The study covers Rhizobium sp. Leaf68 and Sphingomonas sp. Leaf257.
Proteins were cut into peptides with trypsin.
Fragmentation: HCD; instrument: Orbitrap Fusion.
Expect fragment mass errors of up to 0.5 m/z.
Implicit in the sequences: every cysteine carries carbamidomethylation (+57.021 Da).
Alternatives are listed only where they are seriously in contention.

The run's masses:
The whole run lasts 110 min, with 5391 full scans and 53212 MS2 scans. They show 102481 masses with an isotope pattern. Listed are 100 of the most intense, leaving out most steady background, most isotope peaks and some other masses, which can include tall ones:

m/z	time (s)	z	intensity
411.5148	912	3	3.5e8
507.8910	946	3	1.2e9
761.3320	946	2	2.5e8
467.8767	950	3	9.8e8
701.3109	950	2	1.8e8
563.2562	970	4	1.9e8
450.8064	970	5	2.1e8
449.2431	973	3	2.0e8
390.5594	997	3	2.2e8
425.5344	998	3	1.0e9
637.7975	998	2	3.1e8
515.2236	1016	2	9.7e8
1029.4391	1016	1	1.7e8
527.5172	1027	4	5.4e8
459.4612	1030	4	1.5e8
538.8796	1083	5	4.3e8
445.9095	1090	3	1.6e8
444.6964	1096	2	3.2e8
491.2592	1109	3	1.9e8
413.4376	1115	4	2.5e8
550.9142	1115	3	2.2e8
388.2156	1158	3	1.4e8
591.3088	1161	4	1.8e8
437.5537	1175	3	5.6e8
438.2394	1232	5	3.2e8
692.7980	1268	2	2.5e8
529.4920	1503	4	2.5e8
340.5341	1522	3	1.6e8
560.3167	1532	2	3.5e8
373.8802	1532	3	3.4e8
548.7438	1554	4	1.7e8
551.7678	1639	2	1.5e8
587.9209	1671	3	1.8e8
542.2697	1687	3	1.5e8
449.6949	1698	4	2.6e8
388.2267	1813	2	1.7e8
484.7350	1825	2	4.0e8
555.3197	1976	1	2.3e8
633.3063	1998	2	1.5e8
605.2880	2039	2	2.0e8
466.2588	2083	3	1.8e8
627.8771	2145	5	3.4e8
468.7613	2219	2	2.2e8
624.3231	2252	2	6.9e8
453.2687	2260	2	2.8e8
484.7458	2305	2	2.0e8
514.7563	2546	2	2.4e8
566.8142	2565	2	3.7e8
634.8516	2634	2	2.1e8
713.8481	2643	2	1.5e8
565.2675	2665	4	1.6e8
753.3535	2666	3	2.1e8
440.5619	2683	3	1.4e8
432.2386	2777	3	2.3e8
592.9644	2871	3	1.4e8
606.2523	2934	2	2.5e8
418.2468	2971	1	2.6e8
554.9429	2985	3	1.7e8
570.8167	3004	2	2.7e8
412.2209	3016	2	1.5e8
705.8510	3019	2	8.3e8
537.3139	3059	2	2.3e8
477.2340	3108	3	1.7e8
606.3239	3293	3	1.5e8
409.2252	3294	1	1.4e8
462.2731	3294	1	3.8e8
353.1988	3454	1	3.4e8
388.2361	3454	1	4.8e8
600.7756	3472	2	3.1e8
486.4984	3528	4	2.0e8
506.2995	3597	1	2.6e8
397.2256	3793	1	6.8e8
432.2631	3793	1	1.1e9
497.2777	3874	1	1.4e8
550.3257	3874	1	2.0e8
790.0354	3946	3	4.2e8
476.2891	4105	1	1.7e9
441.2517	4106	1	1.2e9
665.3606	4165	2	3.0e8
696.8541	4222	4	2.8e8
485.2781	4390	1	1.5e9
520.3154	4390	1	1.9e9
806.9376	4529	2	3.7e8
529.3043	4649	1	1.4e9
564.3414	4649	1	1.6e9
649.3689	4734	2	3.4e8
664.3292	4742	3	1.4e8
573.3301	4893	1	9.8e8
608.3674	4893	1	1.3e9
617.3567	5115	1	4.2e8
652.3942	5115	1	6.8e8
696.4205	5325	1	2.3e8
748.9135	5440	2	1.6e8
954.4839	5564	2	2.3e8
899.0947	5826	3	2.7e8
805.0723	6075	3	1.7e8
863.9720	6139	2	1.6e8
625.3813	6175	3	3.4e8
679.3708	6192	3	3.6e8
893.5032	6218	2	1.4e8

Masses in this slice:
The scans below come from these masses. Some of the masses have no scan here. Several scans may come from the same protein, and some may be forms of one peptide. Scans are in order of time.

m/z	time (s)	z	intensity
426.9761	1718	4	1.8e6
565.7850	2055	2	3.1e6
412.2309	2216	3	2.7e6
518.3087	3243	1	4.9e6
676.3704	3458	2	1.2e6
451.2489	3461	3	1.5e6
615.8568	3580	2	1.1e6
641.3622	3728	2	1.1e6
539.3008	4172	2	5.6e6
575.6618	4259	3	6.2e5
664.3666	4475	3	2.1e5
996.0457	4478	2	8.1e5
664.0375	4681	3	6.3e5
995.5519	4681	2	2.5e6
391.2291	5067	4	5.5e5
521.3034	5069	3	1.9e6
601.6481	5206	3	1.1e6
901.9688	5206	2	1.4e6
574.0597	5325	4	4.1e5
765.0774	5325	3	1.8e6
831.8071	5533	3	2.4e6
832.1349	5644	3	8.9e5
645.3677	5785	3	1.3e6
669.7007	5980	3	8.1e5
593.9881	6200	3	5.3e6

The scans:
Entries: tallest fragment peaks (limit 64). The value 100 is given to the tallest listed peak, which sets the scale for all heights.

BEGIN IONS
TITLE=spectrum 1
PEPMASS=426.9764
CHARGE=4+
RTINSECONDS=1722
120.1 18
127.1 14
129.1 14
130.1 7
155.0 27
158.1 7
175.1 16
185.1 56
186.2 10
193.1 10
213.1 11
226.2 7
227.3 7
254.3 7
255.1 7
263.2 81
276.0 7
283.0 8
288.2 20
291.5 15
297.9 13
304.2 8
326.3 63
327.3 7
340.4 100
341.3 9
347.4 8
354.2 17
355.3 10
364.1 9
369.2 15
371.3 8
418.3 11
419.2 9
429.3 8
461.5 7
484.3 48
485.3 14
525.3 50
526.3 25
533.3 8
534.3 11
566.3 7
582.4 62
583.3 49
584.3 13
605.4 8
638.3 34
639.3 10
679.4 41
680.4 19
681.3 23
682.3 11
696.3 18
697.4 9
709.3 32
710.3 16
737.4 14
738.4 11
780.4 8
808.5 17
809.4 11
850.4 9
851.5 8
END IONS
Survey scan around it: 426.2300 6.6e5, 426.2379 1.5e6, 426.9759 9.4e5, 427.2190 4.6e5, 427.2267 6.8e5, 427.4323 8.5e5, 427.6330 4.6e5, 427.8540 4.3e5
Ions assigned: none
Rank 1: none found

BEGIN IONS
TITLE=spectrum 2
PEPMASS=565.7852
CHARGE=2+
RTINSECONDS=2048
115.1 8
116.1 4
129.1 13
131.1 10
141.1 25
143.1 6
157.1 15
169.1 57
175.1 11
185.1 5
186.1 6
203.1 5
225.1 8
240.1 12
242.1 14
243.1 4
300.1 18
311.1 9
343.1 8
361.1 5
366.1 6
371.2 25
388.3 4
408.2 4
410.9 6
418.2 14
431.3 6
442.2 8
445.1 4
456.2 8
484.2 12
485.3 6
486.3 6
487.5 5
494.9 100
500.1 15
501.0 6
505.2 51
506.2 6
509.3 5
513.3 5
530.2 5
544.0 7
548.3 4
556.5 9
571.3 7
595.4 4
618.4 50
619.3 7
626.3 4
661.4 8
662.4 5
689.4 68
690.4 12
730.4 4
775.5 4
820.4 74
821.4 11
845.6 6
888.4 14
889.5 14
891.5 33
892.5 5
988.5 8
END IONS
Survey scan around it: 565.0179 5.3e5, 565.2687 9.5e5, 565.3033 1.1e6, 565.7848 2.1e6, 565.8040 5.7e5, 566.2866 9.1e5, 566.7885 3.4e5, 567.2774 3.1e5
Ions assigned: 175.1 is y1; 361.1 is y3; 418.2 is y4; 505.2 is y5; 618.4 is y6; 689.4 is y7; 820.4 is y8; 410.9 is y8++; 891.5 is y9; 988.5 is y10; 494.9 is y10++; 143.1 is b2; 240.1 is b3; 311.1 is b4; 442.2 is b5; 513.3 is b6; 626.3 is b7; 157.1 is y1-H2O; 343.1 is y3-H2O; 115.1 is a2; 556.5 is precursor-H2O++; 506.2 is y5 M+1; 619.3 is y6 M+1; 690.4 is y7 M+1; 821.4 is y8 M+1; 892.5 is y9 M+1
Rank 1: AAPAMALSGGER
Match probability: 0.99

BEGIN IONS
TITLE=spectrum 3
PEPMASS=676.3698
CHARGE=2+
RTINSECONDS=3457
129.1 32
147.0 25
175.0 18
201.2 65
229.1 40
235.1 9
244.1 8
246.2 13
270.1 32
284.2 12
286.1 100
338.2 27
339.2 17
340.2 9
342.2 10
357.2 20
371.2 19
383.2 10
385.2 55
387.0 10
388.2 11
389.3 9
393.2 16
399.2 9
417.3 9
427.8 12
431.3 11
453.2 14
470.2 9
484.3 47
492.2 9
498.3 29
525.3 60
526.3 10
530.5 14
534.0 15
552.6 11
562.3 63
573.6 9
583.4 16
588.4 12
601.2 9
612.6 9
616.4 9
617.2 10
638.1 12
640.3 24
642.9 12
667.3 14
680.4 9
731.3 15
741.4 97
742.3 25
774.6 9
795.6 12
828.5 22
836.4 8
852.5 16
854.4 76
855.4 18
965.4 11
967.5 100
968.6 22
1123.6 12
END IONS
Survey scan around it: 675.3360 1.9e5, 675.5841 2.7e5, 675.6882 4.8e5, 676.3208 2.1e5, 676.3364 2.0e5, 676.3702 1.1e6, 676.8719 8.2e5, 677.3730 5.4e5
Ions assigned: 175.0 is y1; 388.2 is y3; 525.3 is y4; 640.3 is y5; 741.4 is y6; 854.4 is y7; 427.8 is y7++; 967.5 is y8; 484.3 is y8++; 534.0 is y9++; 1123.6 is y10; 562.3 is y10++; 229.1 is b2; 286.1 is b3; 385.2 is b4; 498.3 is b5; 836.4 is y7-H2O; 201.2 is a2; 357.2 is a4; 470.2 is a5; 371.2 is y3-NH3 or y6++; 667.3 is precursor-H2O++; 526.3 is y4 M+1; 742.3 is y6 M+1; 855.4 is y7 M+1; 968.6 is y8 M+1
Rank 1: DIGVLITDHNVR
Match probability: 0.99

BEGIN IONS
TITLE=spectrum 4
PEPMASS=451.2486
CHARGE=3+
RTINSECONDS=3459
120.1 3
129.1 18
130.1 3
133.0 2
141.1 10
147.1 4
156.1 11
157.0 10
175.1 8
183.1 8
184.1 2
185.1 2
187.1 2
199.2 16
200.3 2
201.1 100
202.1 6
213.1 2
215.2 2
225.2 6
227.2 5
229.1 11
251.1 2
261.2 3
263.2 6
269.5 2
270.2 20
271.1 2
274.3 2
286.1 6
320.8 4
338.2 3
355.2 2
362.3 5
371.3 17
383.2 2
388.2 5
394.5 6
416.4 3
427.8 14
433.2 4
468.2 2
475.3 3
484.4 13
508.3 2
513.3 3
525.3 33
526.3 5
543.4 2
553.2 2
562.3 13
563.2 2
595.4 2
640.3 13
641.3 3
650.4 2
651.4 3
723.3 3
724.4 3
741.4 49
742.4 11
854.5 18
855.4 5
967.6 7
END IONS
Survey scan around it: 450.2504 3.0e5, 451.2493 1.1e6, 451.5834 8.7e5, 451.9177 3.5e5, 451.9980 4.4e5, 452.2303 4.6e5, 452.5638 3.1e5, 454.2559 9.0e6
Same neutral mass as scan 3, in a different charge state and at about the same time. The peaks in common include scan 3's y4, y5, y6, y7, y7++, y8, y8++ and y10++.
Ions assigned: 175.1 is y1; 274.3 is y2; 388.2 is y3; 525.3 is y4; 263.2 is y4++; 640.3 is y5; 741.4 is y6; 371.3 is y6++; 854.5 is y7; 427.8 is y7++; 967.6 is y8; 484.4 is y8++; 562.3 is y10++; 229.1 is b2; 286.1 is b3; 508.3 is y4-NH3; 723.3 is y6-H2O; 201.1 is a2; 526.3 is y4 M+1; 641.3 is y5 M+1; 742.4 is y6 M+1; 855.4 is y7 M+1
Rank 1: DIGVLITDHNVR
Match probability: 0.99

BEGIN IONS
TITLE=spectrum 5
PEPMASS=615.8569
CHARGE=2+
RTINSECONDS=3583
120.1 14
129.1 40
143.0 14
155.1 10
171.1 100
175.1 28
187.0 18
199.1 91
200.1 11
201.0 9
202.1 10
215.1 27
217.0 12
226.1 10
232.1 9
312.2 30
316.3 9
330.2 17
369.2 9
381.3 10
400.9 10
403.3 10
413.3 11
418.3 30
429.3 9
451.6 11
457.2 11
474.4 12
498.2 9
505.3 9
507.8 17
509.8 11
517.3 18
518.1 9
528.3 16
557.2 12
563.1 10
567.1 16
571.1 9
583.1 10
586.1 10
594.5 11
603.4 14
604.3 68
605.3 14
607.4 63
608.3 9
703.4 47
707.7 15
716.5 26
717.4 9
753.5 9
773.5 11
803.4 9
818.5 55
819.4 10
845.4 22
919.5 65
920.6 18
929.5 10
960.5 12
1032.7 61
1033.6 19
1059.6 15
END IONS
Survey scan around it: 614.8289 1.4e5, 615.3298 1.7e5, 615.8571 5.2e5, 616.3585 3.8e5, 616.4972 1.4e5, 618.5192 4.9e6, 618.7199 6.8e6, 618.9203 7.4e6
Ions assigned: 175.1 is y1; 232.1 is y2; 418.3 is y4; 517.3 is y5; 604.3 is y6; 703.4 is y7; 818.5 is y8; 919.5 is y9; 1032.7 is y10; 199.1 is b2; 312.2 is b3; 413.3 is b4; 528.3 is b5; 215.1 is y2-NH3; 171.1 is a2; 605.3 is y6 M+1; 819.4 is y8 M+1; 920.6 is y9 M+1; 1033.6 is y10 M+1
Rank 1: VVLTDVSVSVGR
Match probability: 0.99

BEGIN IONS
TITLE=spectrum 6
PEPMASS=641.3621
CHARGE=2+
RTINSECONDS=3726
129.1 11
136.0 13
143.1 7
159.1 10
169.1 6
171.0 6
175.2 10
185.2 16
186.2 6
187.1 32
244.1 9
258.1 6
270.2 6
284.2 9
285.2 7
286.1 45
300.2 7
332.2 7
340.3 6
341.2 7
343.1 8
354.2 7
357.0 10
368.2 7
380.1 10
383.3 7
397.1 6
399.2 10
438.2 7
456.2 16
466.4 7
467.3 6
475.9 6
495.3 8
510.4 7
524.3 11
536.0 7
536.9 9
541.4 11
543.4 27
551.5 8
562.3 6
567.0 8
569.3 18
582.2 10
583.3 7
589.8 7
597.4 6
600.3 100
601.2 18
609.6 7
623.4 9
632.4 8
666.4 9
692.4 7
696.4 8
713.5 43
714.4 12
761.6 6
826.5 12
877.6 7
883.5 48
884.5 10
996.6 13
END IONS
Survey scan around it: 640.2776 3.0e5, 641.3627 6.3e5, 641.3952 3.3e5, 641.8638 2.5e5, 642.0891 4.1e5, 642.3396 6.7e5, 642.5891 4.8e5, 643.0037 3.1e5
Ions assigned: 332.2 is y4; 543.4 is y6; 600.3 is y7; 713.5 is y8; 826.5 is y9; 883.5 is y10; 996.6 is y11; 187.1 is b2; 286.1 is b3; 399.2 is b4; 456.2 is b5; 569.3 is b6; 129.1 is y1-H2O; 696.4 is y8-NH3; 169.1 is b2-H2O; 438.2 is b5-H2O; 551.5 is b6-H2O; 159.1 is a2; 541.4 is a6; 632.4 is precursor-H2O++; 601.2 is y7 M+1; 714.4 is y8 M+1; 884.5 is y10 M+1
Rank 1: GEVIGLLGPNGAGK
Match probability: 0.99

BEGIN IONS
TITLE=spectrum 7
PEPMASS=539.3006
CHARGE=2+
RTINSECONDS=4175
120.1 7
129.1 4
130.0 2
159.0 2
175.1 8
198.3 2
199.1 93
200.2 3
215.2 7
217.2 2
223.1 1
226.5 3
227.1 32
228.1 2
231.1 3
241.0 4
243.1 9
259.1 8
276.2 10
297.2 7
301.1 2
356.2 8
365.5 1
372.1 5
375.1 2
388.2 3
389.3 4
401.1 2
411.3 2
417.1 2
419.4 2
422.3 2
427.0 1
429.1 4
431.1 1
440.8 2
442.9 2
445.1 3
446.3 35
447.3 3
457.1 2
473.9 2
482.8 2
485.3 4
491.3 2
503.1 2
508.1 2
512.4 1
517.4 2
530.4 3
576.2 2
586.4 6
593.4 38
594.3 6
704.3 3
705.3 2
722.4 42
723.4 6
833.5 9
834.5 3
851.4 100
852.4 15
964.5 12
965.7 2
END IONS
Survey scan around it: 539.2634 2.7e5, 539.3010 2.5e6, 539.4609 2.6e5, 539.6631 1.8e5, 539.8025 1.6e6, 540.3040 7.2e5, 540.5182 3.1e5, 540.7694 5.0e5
Ions assigned: 175.1 is y1; 276.2 is y2; 389.3 is y3; 446.3 is y4; 593.4 is y5; 297.2 is y5++; 722.4 is y6; 851.4 is y7; 964.5 is y8; 227.1 is b2; 356.2 is b3; 485.3 is b4; 259.1 is y2-NH3; 704.3 is y6-H2O; 833.5 is y7-H2O; 199.1 is a2; 530.4 is precursor-H2O++; 120.1 is immonium F; 447.3 is y4 M+1; 594.3 is y5 M+1; 723.4 is y6 M+1; 852.4 is y7 M+1; 965.7 is y8 M+1
Rank 1: LLEEFGLTR
Match probability: 0.99

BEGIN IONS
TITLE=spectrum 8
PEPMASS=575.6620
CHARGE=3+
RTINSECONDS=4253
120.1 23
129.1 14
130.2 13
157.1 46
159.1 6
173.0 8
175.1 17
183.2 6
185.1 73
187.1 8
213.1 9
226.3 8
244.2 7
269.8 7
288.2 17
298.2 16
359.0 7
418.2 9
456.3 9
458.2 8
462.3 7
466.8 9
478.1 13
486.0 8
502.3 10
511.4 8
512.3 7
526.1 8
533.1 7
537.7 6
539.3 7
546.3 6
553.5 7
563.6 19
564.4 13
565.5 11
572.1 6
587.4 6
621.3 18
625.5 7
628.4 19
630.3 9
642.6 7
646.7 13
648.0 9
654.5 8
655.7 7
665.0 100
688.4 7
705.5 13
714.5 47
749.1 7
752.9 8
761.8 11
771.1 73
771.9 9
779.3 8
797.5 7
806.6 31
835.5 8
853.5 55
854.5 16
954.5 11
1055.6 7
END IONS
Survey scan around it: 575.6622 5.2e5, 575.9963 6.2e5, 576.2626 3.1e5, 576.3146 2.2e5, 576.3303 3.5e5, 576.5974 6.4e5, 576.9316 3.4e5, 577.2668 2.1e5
Ions assigned: 175.1 is y1; 418.2 is y3; 628.4 is y5; 853.5 is y7; 954.5 is y8; 478.1 is y8++; 1055.6 is y9; 563.6 is y10++; 621.3 is y11++; 665.0 is y12++; 714.5 is y13++; 771.1 is y14++; 806.6 is y15++; 185.1 is b2; 298.2 is b3; 654.5 is b13++; 835.5 is y7-H2O; 705.5 is y13-H2O++; 797.5 is y15-H2O++; 456.3 is a5; 157.1 is a2 or y1-H2O; 159.1 is immonium W; 854.5 is y7 M+1
Rank 1: IALVSDATTPKPLGWR
Match probability: 0.99

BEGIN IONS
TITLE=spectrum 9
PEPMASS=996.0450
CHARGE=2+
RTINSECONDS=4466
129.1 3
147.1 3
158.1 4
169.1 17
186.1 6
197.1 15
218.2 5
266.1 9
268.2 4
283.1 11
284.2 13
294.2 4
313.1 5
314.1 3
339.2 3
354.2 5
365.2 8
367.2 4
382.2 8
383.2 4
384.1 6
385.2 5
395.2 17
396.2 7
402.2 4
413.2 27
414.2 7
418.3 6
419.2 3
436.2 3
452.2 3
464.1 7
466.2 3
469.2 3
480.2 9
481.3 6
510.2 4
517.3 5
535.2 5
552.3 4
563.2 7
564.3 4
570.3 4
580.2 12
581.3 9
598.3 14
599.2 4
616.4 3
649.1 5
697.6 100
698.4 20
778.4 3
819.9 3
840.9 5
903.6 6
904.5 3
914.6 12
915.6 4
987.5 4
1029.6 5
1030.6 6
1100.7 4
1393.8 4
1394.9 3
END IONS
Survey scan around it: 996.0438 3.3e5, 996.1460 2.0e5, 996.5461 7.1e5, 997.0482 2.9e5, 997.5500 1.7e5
Ions assigned: 147.1 is y1; 218.2 is y2; 418.3 is y4; 517.3 is y5; 616.4 is y6; 914.6 is y9; 1029.6 is y10; 1100.7 is y11; 1393.8 is y14; 697.6 is y14++; 903.6 is y18++; 186.1 is b2; 283.1 is b3; 382.2 is b4; 469.2 is b5; 598.3 is b6; 129.1 is y1-H2O; 313.1 is y3-H2O; 169.1 is b2-NH3; 266.1 is b3-NH3; 365.2 is b4-NH3; 452.2 is b5-NH3; 580.2 is b6-H2O; 158.1 is a2; 354.2 is a4; 570.3 is a6; 599.2 is b6 M+1; 915.6 is y9 M+1; 1394.9 is y14 M+1
Rank 1: NAPVSEPPVAN(deam)GLQVVSIAK
Match probability: 0.95

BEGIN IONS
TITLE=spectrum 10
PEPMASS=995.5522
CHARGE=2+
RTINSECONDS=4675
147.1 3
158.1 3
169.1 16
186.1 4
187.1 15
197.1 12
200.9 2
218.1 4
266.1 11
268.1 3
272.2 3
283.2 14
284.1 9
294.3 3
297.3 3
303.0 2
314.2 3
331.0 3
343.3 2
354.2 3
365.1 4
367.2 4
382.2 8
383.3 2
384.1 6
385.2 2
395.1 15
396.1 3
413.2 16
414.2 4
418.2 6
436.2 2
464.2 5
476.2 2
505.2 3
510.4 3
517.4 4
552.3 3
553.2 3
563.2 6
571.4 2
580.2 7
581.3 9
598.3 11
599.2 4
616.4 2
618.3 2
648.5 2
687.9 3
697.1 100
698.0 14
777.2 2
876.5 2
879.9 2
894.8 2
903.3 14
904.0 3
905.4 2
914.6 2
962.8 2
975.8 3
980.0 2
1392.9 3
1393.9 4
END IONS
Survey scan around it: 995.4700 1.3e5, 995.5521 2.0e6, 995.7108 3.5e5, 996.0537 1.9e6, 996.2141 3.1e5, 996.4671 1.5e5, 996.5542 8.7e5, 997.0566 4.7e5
Against scan 9, the neutral mass is about 0.99 Da lighter. Shared peaks include that scan's b6, y1, y2, y4, y5, y6, y9 and y18++.
Ions assigned: 147.1 is y1; 218.1 is y2; 418.2 is y4; 517.4 is y5; 616.4 is y6; 914.6 is y9; 1392.9 is y14; 697.1 is y14++; 903.3 is y18++; 186.1 is b2; 283.2 is b3; 382.2 is b4; 598.3 is b6; 314.2 is y3-NH3; 169.1 is b2-NH3; 266.1 is b3-NH3; 365.1 is b4-NH3; 580.2 is b6-H2O; 581.3 is b6-NH3; 158.1 is a2; 354.2 is a4; 383.3 is b4 M+1; 599.2 is b6 M+1
Rank 1: NAPVSEPPVANGLQVVSIAK
Match probability: 0.99

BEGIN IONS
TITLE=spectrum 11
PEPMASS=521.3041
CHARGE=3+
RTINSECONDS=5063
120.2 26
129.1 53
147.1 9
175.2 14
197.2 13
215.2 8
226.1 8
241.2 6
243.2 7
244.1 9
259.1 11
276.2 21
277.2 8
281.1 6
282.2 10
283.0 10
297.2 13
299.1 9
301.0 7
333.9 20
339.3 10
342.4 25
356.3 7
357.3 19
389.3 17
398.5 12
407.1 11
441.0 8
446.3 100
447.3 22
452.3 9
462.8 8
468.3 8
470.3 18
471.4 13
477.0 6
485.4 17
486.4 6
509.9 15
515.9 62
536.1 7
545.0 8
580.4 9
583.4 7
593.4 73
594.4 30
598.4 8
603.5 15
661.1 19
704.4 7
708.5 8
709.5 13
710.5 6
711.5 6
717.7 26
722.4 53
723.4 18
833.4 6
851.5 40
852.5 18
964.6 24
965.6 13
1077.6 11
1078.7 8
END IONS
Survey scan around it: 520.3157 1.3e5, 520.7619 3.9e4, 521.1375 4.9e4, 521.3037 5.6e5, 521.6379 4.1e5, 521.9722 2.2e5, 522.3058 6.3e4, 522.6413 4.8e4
Against scan 7, the neutral mass is about 484.30 Da heavier. The peaks in common include that scan's y2, y3, y4, y5, y5++, y6, y7 and y8.
Ions assigned: 175.2 is y1; 276.2 is y2; 389.3 is y3; 446.3 is y4; 593.4 is y5; 297.2 is y5++; 722.4 is y6; 851.5 is y7; 964.6 is y8; 1077.6 is y9; 603.5 is y10++; 661.1 is y11++; 441.0 is y11+++; 717.7 is y12++; 357.3 is b3; 243.2 is b4++; 598.4 is b5; 356.3 is b6++; 259.1 is y2-NH3; 704.4 is y6-H2O; 833.4 is y7-H2O; 708.5 is y12-H2O++; 339.3 is b3-H2O; 468.3 is b4-NH3; 580.4 is b5-H2O; 485.4 is b4 or b8++; 120.2 is immonium F; 447.3 is y4 M+1; 594.4 is y5 M+1; 723.4 is y6 M+1; 852.5 is y7 M+1; 965.6 is y8 M+1; 1078.7 is y9 M+1
Rank 1: KLDKLLEEFGLTR
Match probability: 0.99

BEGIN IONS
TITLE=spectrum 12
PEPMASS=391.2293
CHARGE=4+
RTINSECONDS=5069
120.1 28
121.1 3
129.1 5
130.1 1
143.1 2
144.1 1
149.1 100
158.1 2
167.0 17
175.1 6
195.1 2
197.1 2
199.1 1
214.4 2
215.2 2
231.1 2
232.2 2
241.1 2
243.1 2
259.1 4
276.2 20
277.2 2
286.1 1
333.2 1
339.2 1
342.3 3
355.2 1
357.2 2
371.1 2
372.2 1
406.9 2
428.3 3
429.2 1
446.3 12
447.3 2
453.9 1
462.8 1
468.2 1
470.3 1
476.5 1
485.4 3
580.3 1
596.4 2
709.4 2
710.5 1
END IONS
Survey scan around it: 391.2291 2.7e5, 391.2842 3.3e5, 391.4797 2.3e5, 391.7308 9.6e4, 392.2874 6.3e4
Same neutral mass as scan 11, at another charge and at about the same time. Recurring here: that scan's y1, y2 and y4.
Ions assigned: 175.1 is y1; 276.2 is y2; 446.3 is y4; 485.4 is b4; 158.1 is y1-NH3; 259.1 is y2-NH3; 428.3 is y4-H2O; 120.1 is immonium F; 429.2 is y4-H2O M+1; 447.3 is y4 M+1
Rank 1: KLDKLLEEFGLTR
Match probability: 0.99

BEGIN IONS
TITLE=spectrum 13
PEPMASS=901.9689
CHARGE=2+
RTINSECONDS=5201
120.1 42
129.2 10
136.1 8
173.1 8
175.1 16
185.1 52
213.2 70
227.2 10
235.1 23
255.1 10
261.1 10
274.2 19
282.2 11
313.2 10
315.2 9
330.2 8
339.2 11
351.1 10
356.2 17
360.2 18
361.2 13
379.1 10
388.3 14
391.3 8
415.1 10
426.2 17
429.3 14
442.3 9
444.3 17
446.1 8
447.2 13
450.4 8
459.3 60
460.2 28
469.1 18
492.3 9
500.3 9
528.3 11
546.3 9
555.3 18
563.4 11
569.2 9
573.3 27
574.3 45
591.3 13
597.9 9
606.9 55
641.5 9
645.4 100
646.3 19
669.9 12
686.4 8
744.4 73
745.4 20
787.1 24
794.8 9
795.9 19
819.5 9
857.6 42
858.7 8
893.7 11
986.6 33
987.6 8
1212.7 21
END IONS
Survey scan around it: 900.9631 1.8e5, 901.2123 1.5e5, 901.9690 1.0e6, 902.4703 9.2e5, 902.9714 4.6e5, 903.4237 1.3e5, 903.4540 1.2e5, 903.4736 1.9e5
Ions assigned: 175.1 is y1; 274.2 is y2; 388.3 is y3; 459.3 is y4; 574.3 is y5; 645.4 is y6; 744.4 is y7; 857.6 is y8; 986.6 is y9; 1212.7 is y11; 606.9 is y11++; 795.9 is y15++; 213.2 is b2; 360.2 is b3; 447.2 is b4; 591.3 is b6; 429.3 is b4-H2O; 573.3 is b6-H2O; 185.1 is a2; 563.4 is a6; 120.1 is immonium F; 646.3 is y6 M+1; 745.4 is y7 M+1; 858.7 is y8 M+1; 987.6 is y9 M+1
Rank 1: VLFSGSPEELVADANVR
Match probability: 0.99

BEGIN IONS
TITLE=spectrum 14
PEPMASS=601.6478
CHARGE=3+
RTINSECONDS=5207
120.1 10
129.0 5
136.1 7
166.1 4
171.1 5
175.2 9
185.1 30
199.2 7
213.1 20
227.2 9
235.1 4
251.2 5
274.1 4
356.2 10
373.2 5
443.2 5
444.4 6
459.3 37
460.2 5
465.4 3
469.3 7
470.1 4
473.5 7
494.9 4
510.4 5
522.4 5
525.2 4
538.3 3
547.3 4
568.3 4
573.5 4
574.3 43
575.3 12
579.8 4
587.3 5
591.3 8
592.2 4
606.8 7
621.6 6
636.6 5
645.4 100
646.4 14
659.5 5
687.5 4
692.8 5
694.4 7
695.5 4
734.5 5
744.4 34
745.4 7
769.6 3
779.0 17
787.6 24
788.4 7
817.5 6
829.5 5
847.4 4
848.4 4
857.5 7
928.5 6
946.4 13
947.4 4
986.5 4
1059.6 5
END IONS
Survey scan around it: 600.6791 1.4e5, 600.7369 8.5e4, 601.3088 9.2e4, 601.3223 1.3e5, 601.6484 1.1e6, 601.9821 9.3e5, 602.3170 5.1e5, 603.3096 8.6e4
Same neutral mass as scan 13, in a different charge state and at about the same time. The peaks in common include scan 13's y1, y2, y4, y5, y6, y7, y8 and y9.
Ions assigned: 175.2 is y1; 274.1 is y2; 459.3 is y4; 574.3 is y5; 645.4 is y6; 744.4 is y7; 857.5 is y8; 986.5 is y9; 213.1 is b2; 591.3 is b6; 817.5 is b8; 946.4 is b9; 1059.6 is b10; 579.8 is b11++; 185.1 is a2; 120.1 is immonium F; 460.2 is y4 M+1; 575.3 is y5 M+1; 592.2 is b6 M+1; 646.4 is y6 M+1; 745.4 is y7 M+1; 947.4 is b9 M+1
Rank 1: VLFSGSPEELVADANVR
Match probability: 0.99

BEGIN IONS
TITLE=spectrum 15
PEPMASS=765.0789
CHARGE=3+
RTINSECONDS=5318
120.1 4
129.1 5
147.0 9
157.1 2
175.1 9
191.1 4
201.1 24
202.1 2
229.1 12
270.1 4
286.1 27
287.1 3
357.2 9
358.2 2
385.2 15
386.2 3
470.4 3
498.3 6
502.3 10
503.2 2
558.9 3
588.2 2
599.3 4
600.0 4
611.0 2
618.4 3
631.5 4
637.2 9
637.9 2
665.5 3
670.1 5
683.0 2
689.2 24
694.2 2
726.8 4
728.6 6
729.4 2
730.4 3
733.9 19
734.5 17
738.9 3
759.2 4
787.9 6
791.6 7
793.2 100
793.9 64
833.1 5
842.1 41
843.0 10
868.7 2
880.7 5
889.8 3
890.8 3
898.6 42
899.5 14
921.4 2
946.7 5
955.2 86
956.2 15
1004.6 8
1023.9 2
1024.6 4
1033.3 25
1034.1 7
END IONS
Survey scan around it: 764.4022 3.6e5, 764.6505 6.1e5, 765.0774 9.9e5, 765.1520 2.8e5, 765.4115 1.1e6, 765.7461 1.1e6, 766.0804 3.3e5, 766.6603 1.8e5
Compared with scan 3, the neutral mass is about 941.49 Da heavier. The peaks in common include scan 3's b2, b3, b4, b5 and y1. Moved by the same mass, divided by the ion's charge: that scan's y7++ to 898.6 (y15++ here), y8++ to 955.2 (y16++ here), y9++ to 1004.6 (y17++ here), y10++ to 1033.3 (y18++ here).
Ions assigned: 175.1 is y1; 502.3 is y4; 730.4 is y6; 665.5 is y11++; 733.9 is y12++; 791.6 is y13++; 842.1 is y14++; 898.6 is y15++; 955.2 is y16++; 637.2 is y16+++; 1004.6 is y17++; 1033.3 is y18++; 689.2 is y18+++; 229.1 is b2; 286.1 is b3; 385.2 is b4; 498.3 is b5; 157.1 is y1-H2O; 201.1 is a2; 386.2 is b4 M+1; 503.2 is y4 M+1
Rank 1: DIGVLITDHNVRETLDIVDR
Match probability: 0.99

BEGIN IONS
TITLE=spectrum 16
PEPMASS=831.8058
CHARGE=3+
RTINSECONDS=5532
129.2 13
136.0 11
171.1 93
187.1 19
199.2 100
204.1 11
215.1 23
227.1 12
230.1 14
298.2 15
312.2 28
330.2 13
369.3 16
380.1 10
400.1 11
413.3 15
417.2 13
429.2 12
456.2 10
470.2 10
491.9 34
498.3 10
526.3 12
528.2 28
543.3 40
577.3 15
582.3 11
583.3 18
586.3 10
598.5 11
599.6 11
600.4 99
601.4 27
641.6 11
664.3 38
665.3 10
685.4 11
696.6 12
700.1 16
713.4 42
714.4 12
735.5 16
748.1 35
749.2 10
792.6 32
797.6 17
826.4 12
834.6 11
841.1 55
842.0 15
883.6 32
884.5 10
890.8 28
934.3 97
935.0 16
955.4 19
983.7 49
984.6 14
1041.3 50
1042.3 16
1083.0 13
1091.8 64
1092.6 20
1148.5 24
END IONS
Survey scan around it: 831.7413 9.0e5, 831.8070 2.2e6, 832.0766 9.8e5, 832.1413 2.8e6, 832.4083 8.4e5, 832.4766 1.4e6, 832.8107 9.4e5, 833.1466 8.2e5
Against scan 6, the neutral mass is about 1211.69 Da heavier. The peaks in common include scan 6's y6, y7, y8, y9 and y10.
Ions assigned: 204.1 is y2; 543.3 is y6; 600.4 is y7; 713.4 is y8; 826.4 is y9; 883.6 is y10; 641.6 is y14++; 748.1 is y16++; 841.1 is y18++; 890.8 is y19++; 934.3 is y20++; 983.7 is y21++; 1041.3 is y22++; 1091.8 is y23++; 1148.5 is y24++; 199.2 is b2; 312.2 is b3; 413.3 is b4; 528.2 is b5; 700.1 is b14++; 834.6 is b17++; 129.2 is y1-H2O; 187.1 is y2-NH3; 429.2 is y5-NH3; 582.3 is y7-H2O; 583.3 is y7-NH3; 171.1 is a2; 601.4 is y7 M+1; 884.5 is y10 M+1
Rank 1: VVLTDVSVSVGRGEVIGLLGPNGAGK
Match probability: 0.99

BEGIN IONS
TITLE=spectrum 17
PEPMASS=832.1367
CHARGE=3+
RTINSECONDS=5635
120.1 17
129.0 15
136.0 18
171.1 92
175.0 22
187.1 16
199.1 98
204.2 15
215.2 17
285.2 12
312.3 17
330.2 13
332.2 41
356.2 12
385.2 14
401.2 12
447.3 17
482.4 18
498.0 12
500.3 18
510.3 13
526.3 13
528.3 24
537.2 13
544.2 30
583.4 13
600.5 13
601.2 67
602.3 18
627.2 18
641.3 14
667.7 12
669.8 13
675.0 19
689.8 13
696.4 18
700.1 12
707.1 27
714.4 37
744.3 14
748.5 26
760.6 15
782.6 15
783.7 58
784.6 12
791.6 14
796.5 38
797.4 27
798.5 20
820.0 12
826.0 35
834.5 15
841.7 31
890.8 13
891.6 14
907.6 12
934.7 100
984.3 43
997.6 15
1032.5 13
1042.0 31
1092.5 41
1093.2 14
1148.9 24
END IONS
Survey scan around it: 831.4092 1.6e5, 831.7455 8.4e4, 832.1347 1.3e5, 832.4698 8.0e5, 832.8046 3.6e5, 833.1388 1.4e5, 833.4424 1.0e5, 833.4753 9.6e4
Compared with scan 16, the neutral mass is about 0.99 Da heavier. The peaks in common include that scan's b3, b5, b14++, b17++, y2, y16++, y20++ and y24++.
Ions assigned: 204.2 is y2; 332.2 is y4; 447.3 is y5; 544.2 is y6; 601.2 is y7; 997.6 is y11; 748.5 is y16++; 841.7 is y18++; 934.7 is y20++; 984.3 is y21++; 1042.0 is y22++; 1092.5 is y23++; 1148.9 is y24++; 199.1 is b2; 312.3 is b3; 528.3 is b5; 700.1 is b14++; 834.5 is b17++; 187.1 is y2-NH3; 526.3 is y6-H2O; 510.3 is b5-H2O; 171.1 is a2; 385.2 is a4; 500.3 is a5 or b10++; 696.4 is b7-H2O or y8-H2O; 714.4 is y8 or b7; 890.8 is y19++ or b18++; 602.3 is y7 M+1
Rank 1: VVLTDVSVSVGRGEVIGLLGPN(deam)GAGK
Match probability: 0.98

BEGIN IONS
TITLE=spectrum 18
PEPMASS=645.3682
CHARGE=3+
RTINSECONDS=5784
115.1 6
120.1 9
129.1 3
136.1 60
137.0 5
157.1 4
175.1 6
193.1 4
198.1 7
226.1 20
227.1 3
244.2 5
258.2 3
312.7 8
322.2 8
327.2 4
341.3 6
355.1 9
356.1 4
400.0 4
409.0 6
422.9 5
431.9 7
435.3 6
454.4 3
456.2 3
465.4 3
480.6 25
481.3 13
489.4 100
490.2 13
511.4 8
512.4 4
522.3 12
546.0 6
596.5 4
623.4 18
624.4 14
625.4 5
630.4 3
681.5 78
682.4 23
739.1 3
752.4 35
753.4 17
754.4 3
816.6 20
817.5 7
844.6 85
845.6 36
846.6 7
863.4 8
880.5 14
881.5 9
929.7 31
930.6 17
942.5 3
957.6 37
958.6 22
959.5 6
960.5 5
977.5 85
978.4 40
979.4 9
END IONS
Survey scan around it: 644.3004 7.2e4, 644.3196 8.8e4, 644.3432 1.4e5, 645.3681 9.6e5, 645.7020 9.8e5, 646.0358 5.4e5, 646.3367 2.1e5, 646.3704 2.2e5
Ions assigned: 175.1 is y1; 322.2 is y2; 435.3 is y3; 522.3 is y4; 623.4 is y5; 752.4 is y6; 880.5 is y7; 977.5 is y8; 489.4 is y8++; 546.0 is y9++; 341.3 is b3; 454.4 is b4; 511.4 is b5; 681.5 is b7; 844.6 is b8; 422.9 is b8++; 957.6 is b9; 863.4 is y7-NH3; 129.1 is a1; 596.5 is a6; 120.1 is immonium F; 136.1 is immonium Y; 682.4 is b7 M+1; 753.4 is y6 M+1; 845.6 is b8 M+1; 881.5 is y7 M+1; 958.6 is b9 M+1; 978.4 is y8 M+1
Rank 1: RAILGLGYLPQETSIFR
Match probability: 0.99

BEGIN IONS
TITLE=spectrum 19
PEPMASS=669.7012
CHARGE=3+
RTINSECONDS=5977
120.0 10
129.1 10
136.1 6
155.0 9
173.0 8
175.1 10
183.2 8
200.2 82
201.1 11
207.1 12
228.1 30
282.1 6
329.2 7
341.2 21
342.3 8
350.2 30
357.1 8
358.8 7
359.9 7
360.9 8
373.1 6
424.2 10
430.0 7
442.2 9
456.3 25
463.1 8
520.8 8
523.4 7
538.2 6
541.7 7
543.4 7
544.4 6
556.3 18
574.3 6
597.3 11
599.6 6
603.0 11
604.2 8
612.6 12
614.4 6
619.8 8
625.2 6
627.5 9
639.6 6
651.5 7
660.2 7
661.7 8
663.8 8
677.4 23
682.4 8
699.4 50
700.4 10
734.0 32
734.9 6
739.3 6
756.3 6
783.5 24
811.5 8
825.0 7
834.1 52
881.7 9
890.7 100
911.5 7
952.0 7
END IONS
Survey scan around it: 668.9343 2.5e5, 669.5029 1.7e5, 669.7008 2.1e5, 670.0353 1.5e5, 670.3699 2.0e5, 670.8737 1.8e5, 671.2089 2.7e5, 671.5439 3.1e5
Ions assigned: 175.1 is y1; 699.4 is y6; 350.2 is y6++; 911.5 is y8; 456.3 is y8++; 520.8 is y9++; 677.4 is y12++; 734.0 is y13++; 834.1 is y15++; 890.7 is y16++; 228.1 is b2; 341.2 is b3; 442.2 is b4; 783.5 is b7; 597.3 is b11++; 682.4 is y6-NH3; 825.0 is y15-H2O++; 523.4 is b5-H2O; 200.2 is a2; 556.3 is y10++ or y15+++; 881.7 is b16++ or y16-H2O++; 663.8 is precursor-H2O+++; 700.4 is y6 M+1
Rank 1: NILTVLELAEPDPAERAR
Match probability: 0.99

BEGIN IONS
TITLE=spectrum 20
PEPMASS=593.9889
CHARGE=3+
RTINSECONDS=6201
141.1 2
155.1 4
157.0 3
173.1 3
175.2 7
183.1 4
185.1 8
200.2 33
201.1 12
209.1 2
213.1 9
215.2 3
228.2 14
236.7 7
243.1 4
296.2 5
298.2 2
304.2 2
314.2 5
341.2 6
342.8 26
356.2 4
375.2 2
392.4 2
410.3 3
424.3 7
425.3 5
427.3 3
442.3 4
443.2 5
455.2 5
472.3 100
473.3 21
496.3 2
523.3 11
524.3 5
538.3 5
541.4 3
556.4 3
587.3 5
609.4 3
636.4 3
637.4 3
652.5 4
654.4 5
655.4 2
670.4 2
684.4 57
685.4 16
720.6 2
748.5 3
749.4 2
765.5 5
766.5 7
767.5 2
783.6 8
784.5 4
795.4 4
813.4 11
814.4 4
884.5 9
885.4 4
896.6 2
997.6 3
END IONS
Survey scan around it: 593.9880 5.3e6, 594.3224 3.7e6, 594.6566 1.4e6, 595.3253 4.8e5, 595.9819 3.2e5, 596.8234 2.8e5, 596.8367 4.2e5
Against scan 19, the neutral mass is about 227.14 Da lighter. Shared peaks include that scan's b2, b3, b4, b7 and y1. Shifted by that mass, divided by the ion's charge: that scan's y6 to 472.3 (y4 here), y8 to 684.4 (y6 here), y8++ to 342.8 (y6++ here), y15++ to 720.6 (y13++ here).
Ions assigned: 175.2 is y1; 304.2 is y2; 375.2 is y3; 472.3 is y4; 587.3 is y5; 684.4 is y6; 342.8 is y6++; 813.4 is y7; 884.5 is y8; 997.6 is y9; 720.6 is y13++; 228.2 is b2; 341.2 is b3; 442.3 is b4; 541.4 is b5; 654.4 is b6; 783.6 is b7; 896.6 is b8; 455.2 is y4-NH3; 795.4 is y7-H2O; 424.3 is b4-H2O; 523.3 is b5-H2O; 636.4 is b6-H2O; 637.4 is b6-NH3; 765.5 is b7-H2O; 766.5 is b7-NH3; 200.2 is a2; 473.3 is y4 M+1; 655.4 is b6 M+1; 685.4 is y6 M+1; 767.5 is b7-NH3 M+1; 784.5 is b7 M+1; 814.4 is y7 M+1; 885.4 is y8 M+1
Rank 1: NILTVLELAEPDPAER
Match probability: 0.99

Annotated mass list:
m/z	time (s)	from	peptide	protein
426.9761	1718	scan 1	unknown	-
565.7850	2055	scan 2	AAPAMALSGGER	lptB
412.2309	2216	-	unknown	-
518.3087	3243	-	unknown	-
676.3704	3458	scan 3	DIGVLITDHNVR	lptB
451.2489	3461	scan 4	DIGVLITDHNVR	lptB
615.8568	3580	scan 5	VVLTDVSVSVGR	lptB
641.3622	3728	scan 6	GEVIGLLGPNGAGK	lptB
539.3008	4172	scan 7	LLEEFGLTR	lptB
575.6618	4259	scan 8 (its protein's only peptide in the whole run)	IALVSDATTPKPLGWR	Beta-mannosidase B (A0ABU5LNJ4) (rests on one peptide)
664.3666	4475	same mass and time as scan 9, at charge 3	NAPVSEPPVAN(deam)GLQVVSIAK	lptB
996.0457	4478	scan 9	NAPVSEPPVAN(deam)GLQVVSIAK	lptB
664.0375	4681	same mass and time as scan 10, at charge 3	NAPVSEPPVANGLQVVSIAK	lptB
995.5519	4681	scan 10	NAPVSEPPVANGLQVVSIAK	lptB
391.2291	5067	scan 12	KLDKLLEEFGLTR	lptB
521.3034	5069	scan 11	KLDKLLEEFGLTR	lptB
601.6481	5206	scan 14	VLFSGSPEELVADANVR	lptB
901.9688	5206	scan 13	VLFSGSPEELVADANVR	lptB
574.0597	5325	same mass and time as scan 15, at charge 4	DIGVLITDHNVRETLDIVDR	lptB
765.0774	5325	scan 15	DIGVLITDHNVRETLDIVDR	lptB
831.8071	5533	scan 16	VVLTDVSVSVGRGEVIGLLGPNGAGK	lptB
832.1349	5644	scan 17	VVLTDVSVSVGRGEVIGLLGPN(deam)GAGK	lptB
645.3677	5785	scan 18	RAILGLGYLPQETSIFR	lptB
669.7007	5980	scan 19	NILTVLELAEPDPAERAR	lptB
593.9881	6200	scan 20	NILTVLELAEPDPAER	lptB

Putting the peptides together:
- Scans 2, 3, 4, 5, 6, 7, 9, 10, 11, 12, 13, 14, 15, 16, 17, 18, 19 and 20: 13 peptides of LPS export ABC transporter ATP-binding protein (lptB, A0ABU5LUR8, Sphingomonas sanguinis). These scans cover residues 14-33, 39-64, 97-113, 120-150, 153-164, 208-227 and 236-252 of its 262 residues.